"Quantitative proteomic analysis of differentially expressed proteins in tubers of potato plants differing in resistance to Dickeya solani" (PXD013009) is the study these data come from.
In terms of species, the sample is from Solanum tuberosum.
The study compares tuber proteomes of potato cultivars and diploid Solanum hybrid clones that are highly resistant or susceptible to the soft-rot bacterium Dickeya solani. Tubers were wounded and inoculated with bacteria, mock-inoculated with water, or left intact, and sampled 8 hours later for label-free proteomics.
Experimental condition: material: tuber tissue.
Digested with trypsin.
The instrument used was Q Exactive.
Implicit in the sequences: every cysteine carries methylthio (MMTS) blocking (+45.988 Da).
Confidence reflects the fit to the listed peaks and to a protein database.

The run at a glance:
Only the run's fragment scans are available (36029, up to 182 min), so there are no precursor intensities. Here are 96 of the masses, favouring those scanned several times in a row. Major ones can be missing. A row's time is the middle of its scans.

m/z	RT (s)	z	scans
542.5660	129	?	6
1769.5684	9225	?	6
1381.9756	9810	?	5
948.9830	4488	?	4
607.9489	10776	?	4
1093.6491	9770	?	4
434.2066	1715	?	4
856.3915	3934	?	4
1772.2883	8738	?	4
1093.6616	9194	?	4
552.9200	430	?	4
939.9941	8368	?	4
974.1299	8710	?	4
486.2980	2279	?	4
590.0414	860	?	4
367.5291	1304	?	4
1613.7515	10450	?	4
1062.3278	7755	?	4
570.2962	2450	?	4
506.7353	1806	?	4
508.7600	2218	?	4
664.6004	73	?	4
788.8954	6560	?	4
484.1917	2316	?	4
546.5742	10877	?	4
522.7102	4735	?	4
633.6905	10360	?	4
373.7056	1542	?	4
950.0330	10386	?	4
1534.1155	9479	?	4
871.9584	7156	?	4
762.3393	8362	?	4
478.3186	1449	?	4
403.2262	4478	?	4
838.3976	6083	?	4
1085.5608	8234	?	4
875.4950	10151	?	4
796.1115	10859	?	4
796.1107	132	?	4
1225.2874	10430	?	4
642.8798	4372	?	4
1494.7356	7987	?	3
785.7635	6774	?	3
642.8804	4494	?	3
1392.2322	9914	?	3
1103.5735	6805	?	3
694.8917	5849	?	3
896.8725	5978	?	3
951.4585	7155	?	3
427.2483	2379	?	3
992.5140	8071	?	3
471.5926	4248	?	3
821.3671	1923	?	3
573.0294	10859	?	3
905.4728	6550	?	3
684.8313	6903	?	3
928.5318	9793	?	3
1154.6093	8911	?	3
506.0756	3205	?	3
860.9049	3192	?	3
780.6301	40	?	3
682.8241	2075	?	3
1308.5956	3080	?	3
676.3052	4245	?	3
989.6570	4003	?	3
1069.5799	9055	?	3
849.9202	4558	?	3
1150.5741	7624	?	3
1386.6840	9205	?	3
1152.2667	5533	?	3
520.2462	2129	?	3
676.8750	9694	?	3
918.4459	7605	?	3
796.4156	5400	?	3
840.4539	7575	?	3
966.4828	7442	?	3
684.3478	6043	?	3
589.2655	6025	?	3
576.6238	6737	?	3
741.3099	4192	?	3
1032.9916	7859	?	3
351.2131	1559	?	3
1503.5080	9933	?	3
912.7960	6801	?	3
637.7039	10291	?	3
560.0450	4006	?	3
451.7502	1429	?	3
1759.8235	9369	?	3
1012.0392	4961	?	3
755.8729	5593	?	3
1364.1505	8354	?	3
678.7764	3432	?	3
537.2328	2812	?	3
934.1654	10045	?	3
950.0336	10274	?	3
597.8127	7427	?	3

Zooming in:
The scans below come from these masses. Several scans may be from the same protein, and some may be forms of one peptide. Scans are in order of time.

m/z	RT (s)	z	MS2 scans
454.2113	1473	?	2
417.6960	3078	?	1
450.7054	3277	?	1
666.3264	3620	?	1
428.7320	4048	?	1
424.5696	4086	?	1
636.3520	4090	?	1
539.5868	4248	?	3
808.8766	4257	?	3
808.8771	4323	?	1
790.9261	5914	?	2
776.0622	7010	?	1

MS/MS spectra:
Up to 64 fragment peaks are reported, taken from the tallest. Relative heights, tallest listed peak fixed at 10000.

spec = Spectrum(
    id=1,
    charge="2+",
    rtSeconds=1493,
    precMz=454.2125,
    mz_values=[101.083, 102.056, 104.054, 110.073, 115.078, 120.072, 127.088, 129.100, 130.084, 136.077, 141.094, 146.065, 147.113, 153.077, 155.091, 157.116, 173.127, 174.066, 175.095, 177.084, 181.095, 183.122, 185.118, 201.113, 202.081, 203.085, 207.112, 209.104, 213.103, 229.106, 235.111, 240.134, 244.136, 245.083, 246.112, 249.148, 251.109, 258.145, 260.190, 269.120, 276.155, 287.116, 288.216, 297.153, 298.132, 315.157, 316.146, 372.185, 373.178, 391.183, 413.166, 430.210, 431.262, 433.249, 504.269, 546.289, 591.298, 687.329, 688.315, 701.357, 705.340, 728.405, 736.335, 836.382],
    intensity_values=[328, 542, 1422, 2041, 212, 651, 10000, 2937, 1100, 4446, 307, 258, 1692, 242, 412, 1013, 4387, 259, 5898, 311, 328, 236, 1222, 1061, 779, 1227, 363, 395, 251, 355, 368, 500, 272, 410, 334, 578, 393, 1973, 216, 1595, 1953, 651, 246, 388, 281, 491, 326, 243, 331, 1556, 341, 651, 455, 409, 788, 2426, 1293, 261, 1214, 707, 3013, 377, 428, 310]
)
Top candidate: AMNSLDEK [99%]
Source protein: 1,4-alpha-glucan-branching enzyme (SBE1, P30924)
Matched peaks:
y1	147.113
y2	276.155
y3	391.183
y4	504.269
y5	591.298
y6	705.340
y7	836.382
b2	203.085
y2-H2O	258.145
y6-H2O	687.329
y6-NH3	688.315
immonium E	102.056
immonium M	104.054

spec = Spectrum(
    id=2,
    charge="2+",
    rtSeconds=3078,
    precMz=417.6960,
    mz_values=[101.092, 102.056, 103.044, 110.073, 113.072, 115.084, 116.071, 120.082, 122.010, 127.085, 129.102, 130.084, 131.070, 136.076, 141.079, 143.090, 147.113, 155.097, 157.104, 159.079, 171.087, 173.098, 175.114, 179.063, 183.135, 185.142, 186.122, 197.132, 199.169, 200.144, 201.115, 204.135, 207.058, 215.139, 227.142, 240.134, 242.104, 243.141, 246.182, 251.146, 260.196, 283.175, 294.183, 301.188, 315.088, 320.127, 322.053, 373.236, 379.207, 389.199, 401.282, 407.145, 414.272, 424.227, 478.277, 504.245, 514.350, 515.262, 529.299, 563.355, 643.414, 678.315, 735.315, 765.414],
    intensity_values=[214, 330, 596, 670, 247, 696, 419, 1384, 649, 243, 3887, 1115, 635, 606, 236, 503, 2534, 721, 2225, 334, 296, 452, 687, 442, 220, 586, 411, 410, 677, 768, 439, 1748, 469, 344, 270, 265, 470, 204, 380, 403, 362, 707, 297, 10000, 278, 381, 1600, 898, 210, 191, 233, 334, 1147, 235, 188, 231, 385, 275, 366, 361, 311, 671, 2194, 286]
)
Top candidate: VGCDLPGK [99%]
Source protein: 1,4-alpha-glucan-branching enzyme (SBE1, P30924)
Matched peaks:
y1	147.113
y2	204.135
y3	301.188
y4	414.272
y5	529.299
y7	735.315
y3-H2O	283.175
a2	129.102
int GCD	322.053

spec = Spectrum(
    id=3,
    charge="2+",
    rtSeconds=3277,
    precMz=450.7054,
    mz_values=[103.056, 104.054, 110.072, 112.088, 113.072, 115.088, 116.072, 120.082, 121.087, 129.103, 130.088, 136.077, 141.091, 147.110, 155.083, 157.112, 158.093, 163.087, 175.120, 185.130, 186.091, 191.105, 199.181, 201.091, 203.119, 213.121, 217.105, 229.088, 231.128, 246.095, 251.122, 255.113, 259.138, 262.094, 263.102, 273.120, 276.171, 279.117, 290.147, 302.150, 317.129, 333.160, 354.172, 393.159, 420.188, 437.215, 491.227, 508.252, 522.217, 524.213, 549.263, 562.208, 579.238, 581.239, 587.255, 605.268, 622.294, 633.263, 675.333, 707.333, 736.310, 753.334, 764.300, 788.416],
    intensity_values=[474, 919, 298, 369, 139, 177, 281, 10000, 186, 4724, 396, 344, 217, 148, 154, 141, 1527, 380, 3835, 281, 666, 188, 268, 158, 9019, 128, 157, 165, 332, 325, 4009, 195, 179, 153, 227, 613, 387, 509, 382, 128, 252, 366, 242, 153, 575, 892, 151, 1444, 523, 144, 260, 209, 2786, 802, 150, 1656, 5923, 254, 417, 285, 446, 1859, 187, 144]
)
Top candidate: FMNAFDR [99%]
Source protein: 1,4-alpha-glucan-branching enzyme (SBE1, P30924)
Matched peaks:
y1	175.120
y2	290.147
y3	437.215
y4	508.252
y5	622.294
y6	753.334
b2	279.117
b3	393.159
y1-NH3	158.093
y2-NH3	273.120
y3-NH3	420.188
y4-NH3	491.227
y5-NH3	605.268
y6-NH3	736.310
a2	251.122
int FD	263.102
int MNA	317.129
immonium M	104.054
immonium R-NH3	112.088
immonium F	120.082
immonium F M+1	121.087

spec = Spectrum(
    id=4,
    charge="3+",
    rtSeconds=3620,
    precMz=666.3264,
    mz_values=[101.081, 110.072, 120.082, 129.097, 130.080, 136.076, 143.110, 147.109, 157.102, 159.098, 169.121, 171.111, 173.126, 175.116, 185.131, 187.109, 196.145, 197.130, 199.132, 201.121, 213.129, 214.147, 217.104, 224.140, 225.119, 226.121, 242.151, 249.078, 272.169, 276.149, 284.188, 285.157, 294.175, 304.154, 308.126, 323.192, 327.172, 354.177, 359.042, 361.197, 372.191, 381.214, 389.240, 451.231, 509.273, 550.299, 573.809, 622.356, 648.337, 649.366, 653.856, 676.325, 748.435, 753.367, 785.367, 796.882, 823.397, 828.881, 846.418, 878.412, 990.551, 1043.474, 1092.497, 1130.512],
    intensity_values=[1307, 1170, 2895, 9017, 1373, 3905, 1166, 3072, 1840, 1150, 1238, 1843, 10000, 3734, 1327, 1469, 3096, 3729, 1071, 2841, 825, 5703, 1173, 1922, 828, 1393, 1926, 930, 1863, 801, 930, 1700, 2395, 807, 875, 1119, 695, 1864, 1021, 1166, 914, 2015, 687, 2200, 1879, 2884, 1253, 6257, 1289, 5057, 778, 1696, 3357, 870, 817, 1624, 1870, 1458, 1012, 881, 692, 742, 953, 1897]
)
Top candidate: QIVSSM[Oxidation]DDDNKVVVFER [99%]
Source protein: 1,4-alpha-glucan-branching enzyme (SBE1, P30924)
Matched peaks:
y3	451.231
y3²⁺	226.121
y4	550.299
y5	649.366
y6	748.435
y13²⁺	785.367
y14²⁺	828.881
y15²⁺	878.412
b2	242.151
y13-CH4SO²⁺	753.367
y14-CH4SO²⁺	796.882
y15-CH4SO²⁺	846.418
b2-H2O	224.140
immonium F	120.082

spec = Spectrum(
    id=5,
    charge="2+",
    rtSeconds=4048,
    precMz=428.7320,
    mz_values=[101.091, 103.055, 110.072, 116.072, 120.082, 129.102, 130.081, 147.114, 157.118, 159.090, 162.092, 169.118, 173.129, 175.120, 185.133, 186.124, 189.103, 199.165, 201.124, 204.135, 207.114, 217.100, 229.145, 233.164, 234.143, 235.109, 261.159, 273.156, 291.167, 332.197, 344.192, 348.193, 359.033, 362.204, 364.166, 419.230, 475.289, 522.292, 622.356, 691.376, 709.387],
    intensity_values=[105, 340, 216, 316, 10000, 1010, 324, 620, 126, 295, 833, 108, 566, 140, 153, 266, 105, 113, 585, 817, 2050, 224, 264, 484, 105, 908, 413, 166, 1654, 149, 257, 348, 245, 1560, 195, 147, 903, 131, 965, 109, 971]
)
Top candidate: FSFLASGK [99%]
Source protein: 1,4-alpha-glucan-branching enzyme (SBE1, P30924)
Matched peaks:
y1	147.114
y2	204.135
y3	291.167
y4	362.204
y5	475.289
y6	622.356
y7	709.387
b2	235.109
y1-H2O	129.102
y2-H2O	186.124
y3-H2O	273.156
y4-H2O	344.192
y5-H2O²⁺	229.145
y7-H2O	691.376
b2-H2O	217.100
b3-H2O	364.166
a2	207.114
int FL-CO	233.164
int FL	261.159
int FLA	332.197
int SFL	348.193
int SFLA	419.230
immonium F	120.082

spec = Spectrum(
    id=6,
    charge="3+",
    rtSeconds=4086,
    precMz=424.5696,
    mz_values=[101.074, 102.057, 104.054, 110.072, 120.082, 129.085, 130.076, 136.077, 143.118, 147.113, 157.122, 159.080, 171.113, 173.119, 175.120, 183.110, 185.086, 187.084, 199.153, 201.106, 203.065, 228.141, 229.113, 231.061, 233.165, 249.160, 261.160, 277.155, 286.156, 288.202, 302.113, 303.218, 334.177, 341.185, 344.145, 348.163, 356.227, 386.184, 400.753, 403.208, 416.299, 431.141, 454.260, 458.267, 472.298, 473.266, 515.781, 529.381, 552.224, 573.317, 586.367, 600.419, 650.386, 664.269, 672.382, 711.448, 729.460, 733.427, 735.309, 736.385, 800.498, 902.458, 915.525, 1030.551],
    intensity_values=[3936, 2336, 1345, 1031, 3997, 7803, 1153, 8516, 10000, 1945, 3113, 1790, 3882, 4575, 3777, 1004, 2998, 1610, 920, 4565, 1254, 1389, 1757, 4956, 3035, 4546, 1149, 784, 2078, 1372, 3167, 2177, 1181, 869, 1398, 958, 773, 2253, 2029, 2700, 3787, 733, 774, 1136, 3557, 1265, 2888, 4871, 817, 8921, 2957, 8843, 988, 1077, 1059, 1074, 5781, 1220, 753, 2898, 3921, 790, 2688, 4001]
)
Top candidate: AGLDDAEALIRK [99%]
Source protein: Vesicle transport v-SNARE N-terminal domain-containing protein (KY290_018835, A0ABQ7VFB6)
Matched peaks:
y1	147.113
y3	416.299
y4	529.381
y5	600.419
y6	729.460
y7	800.498
y7²⁺	400.753
y8	915.525
y8²⁺	458.267
y9	1030.551
y9²⁺	515.781
y6-H2O	711.448
y6-H2O²⁺	356.227
int LDD	344.145
int DDAE	431.141
Likely interfering peptide: LYGLPMR (2+, m/z 425.24): y1 175.120, b2 277.155, b3 334.177, y3 403.208, y5 573.317, y6 736.385

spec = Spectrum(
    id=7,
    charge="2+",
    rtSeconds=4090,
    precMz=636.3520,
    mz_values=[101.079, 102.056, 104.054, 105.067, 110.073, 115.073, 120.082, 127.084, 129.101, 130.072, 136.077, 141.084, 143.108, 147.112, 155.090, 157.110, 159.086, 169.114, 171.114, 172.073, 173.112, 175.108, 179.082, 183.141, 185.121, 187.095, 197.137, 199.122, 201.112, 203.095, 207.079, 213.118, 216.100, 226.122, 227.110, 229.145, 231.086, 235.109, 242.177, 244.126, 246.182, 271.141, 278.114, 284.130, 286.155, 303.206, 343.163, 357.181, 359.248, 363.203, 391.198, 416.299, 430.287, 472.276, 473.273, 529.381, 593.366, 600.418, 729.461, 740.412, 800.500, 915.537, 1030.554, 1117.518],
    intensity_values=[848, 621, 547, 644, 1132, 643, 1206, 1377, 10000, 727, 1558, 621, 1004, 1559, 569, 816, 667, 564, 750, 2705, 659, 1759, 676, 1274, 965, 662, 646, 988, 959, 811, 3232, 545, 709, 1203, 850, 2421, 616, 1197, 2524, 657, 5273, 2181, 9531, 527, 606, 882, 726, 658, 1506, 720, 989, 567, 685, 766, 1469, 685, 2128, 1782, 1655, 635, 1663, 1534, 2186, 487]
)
Same neutral mass as scan 6, in a different charge state and at about the same time. The peaks in common include scan 6's y1, y3, y4, y5, y6, y7, y8 and y9.
Top candidate: AGLDDAEALIRK [90%]
Source protein: Vesicle transport v-SNARE N-terminal domain-containing protein (KY290_018835, A0ABQ7VFB6)
Matched peaks:
y1	147.112
y3	416.299
y4	529.381
y5	600.418
y6	729.461
y7	800.500
y8	915.537
y9	1030.554
b4	357.181
y1-H2O	129.101
immonium E	102.056

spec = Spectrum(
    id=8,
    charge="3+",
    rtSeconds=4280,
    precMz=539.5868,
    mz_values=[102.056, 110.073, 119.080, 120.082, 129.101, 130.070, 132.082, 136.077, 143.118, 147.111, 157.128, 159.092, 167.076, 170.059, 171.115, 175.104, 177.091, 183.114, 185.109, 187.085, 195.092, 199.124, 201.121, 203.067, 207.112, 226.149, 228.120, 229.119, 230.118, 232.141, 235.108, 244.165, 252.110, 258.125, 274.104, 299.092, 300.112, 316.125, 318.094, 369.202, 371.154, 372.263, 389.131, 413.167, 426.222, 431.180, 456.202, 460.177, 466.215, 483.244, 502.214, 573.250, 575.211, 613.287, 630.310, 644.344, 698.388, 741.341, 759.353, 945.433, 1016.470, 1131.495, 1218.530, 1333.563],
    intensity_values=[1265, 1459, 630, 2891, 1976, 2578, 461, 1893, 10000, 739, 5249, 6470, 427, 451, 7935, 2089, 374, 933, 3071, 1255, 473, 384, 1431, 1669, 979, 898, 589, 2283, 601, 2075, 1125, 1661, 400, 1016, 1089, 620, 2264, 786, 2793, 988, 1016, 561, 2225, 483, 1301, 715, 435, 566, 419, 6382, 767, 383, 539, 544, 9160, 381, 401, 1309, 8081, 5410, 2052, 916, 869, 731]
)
Top candidate: VALDSDAWEFGGHGR [99%]
Source protein: 1,4-alpha-glucan-branching enzyme (SBE1, P30924)
Matched peaks:
y2	232.141
y3	369.202
y4	426.222
y5	483.244
y6	630.310
y7	759.353
y8	945.433
y9	1016.470
y10	1131.495
y11	1218.530
y12	1333.563
b2	171.115
y5-NH3	466.215
y6-NH3	613.287
y7-H2O	741.341
a2	143.118
int DS	203.067
int LD	229.119
int GGH	252.110
int AW	258.125
int SDA	274.104
int DSD	318.094
int DSDA	389.131
int LDSD	431.180
immonium E	102.056
immonium H	110.073
immonium F	120.082
immonium W	159.092

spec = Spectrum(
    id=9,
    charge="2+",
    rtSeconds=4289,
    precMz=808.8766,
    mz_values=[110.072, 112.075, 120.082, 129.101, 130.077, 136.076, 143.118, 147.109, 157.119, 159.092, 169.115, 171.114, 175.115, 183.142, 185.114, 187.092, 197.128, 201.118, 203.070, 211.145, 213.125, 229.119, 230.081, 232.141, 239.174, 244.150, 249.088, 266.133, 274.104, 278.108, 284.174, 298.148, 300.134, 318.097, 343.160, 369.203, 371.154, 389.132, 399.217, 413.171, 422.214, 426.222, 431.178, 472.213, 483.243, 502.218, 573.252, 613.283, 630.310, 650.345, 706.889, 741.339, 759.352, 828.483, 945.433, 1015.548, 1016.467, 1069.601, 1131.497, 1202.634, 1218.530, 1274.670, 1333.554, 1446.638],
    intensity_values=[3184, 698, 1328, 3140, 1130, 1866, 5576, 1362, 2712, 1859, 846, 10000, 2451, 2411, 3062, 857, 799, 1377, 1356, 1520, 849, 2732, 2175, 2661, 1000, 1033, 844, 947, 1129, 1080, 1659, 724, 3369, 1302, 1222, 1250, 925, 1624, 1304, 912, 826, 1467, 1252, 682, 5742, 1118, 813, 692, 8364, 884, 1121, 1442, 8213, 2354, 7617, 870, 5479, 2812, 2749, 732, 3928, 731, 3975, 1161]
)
Same neutral mass as scan 8, in a different charge state and at about the same time. The peaks in common include that scan's y5, y6, y7, y8, y9, y10, y11 and y12.
Top candidate: VALDSDAWEFGGHGR [99%]
Source protein: 1,4-alpha-glucan-branching enzyme (SBE1, P30924)
Matched peaks:
y2	232.141
y3	369.203
y4	426.222
y5	483.243
y6	630.310
y7	759.352
y8	945.433
y9	1016.467
y10	1131.497
y11	1218.530
y12	1333.554
y13	1446.638
b2	171.114
y6-NH3	613.283
y7-H2O	741.339
a2	143.118
int LD	229.119
int SDA	274.104
int DSDA	389.132
int LDSD	431.178
immonium H	110.072
immonium F	120.082
immonium W	159.092

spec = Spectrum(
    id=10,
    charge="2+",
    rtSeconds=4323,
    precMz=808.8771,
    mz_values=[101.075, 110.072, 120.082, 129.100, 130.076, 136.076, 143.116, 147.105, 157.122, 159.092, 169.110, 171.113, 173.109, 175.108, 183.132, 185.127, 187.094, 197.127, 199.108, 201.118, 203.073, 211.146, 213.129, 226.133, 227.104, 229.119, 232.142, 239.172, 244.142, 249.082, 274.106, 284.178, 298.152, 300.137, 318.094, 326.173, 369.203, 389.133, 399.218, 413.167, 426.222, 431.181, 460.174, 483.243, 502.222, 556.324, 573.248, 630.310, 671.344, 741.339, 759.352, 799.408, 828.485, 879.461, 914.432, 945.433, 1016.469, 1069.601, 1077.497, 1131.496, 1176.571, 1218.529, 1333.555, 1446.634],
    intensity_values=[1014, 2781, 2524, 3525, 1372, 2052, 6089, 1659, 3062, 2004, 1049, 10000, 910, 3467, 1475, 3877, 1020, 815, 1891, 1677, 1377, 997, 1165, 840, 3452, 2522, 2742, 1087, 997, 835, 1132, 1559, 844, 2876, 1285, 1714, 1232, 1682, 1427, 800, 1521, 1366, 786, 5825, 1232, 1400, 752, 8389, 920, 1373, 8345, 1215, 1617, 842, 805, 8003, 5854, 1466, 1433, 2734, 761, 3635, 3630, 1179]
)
Same precursor as scan 9. The peaks in common include that scan's y6, y7, y8, y9, y10, y11, y12 and y13.
Top candidate: VALDSDAWEFGGHGR [99%]
Source protein: 1,4-alpha-glucan-branching enzyme (SBE1, P30924)
Matched peaks:
y2	232.142
y3	369.203
y4	426.222
y5	483.243
y6	630.310
y7	759.352
y8	945.433
y9	1016.469
y10	1131.496
y11	1218.529
y12	1333.555
y13	1446.634
b2	171.113
y7-H2O	741.339
a2	143.116
int AL	185.127
int LD	229.119
int SDA	274.106
int DSD	318.094
int DSDA	389.133
immonium H	110.072
immonium F	120.082
immonium W	159.092

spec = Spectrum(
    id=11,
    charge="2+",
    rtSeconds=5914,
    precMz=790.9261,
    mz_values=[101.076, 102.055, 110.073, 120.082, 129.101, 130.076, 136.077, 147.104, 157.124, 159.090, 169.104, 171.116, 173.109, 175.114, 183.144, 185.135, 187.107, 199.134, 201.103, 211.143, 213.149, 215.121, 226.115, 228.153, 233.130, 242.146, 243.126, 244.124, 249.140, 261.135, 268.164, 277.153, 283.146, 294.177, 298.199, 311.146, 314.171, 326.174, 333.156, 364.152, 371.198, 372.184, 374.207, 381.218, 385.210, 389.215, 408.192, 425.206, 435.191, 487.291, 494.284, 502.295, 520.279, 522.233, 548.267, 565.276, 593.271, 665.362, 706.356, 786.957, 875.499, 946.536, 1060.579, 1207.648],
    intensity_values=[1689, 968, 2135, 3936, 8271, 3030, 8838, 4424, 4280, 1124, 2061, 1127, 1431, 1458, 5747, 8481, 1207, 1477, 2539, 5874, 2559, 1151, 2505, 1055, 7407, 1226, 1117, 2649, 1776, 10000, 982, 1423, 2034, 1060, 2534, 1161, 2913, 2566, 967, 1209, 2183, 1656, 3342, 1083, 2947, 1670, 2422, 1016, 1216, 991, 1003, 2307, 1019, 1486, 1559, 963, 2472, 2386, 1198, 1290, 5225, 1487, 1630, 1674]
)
Top candidate: IPYFNAPIYLQNK [99%]
Source protein: H/ACA ribonucleoprotein complex subunit (KY290_006309, A0ABQ7WIZ7)
Matched peaks:
y3	389.215
y4	502.295
y5	665.362
y7	875.499
y8	946.536
y9	1060.579
y10	1207.648
b2	211.143
b3	374.207
b6	706.356
y1-H2O	129.101
y3-NH3	372.184
int FNA	333.156
int PYF	408.192
int PIYL	487.291
int PYFN	522.233
int PYFNA	593.271
immonium F	120.082
immonium Y	136.077

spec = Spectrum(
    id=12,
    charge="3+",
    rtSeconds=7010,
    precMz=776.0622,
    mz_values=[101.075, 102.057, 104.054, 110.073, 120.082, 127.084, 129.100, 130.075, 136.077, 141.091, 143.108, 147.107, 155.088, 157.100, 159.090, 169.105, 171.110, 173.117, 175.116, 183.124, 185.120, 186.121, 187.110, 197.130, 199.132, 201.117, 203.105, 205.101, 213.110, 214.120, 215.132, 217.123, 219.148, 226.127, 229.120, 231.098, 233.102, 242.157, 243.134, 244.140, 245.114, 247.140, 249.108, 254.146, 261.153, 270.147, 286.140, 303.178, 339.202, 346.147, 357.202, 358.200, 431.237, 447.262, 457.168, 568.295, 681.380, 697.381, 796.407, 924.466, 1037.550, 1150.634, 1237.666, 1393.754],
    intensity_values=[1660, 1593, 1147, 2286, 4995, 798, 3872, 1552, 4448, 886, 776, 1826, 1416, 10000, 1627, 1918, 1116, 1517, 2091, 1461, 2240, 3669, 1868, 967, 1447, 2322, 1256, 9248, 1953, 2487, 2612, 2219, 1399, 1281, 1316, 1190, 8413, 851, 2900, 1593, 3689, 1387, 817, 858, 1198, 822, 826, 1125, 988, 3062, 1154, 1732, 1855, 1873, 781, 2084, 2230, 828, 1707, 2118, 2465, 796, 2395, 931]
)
Top candidate: TMLETEDLGVSILQDLHQQR [99%]
Source protein: Vesicle transport v-SNARE N-terminal domain-containing protein (KY290_018835, A0ABQ7VFB6)
Matched peaks:
y2	303.178
y3	431.237
y4	568.295
y5	681.380
y6	796.407
y7	924.466
y8	1037.550
y9	1150.634
y10	1237.666
y12	1393.754
y12²⁺	697.381
a2	205.101
int DLG	286.140
immonium E	102.057
immonium M	104.054
immonium H	110.073

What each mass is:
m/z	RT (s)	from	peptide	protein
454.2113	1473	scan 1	AMNSLDEK	SBE1
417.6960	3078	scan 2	VGCDLPGK	SBE1
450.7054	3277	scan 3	FMNAFDR	SBE1
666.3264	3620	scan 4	QIVSSM[Oxidation]DDDNKVVVFER	SBE1
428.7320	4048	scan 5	FSFLASGK	SBE1
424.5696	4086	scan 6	AGLDDAEALIRK	Vesicle transport v-SNARE N-terminal domain-containing protein (A0ABQ7VFB6)
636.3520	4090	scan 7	AGLDDAEALIRK	Vesicle transport v-SNARE N-terminal domain-containing protein (A0ABQ7VFB6)
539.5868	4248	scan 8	VALDSDAWEFGGHGR	SBE1
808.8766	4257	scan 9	VALDSDAWEFGGHGR	SBE1
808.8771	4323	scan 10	VALDSDAWEFGGHGR	SBE1
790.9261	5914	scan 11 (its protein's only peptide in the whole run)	IPYFNAPIYLQNK	H/ACA ribonucleoprotein complex subunit (A0ABQ7WIZ7) (rests on one peptide)
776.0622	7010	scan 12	TMLETEDLGVSILQDLHQQR	Vesicle transport v-SNARE N-terminal domain-containing protein (A0ABQ7VFB6)

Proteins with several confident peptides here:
- Scans 1, 2, 3, 4, 5, 8, 9 and 10: 6 peptides of 1,4-alpha-glucan-branching enzyme (SBE1, P30924). These scans cover residues 651-690, 710-717 and 720-734 of its 861 residues.
- Scans 6, 7 and 12: 2 peptides of Vesicle transport v-SNARE N-terminal domain-containing protein (KY290_018835, A0ABQ7VFB6). These scans cover residues 43-54 and 143-162 of its 221 residues.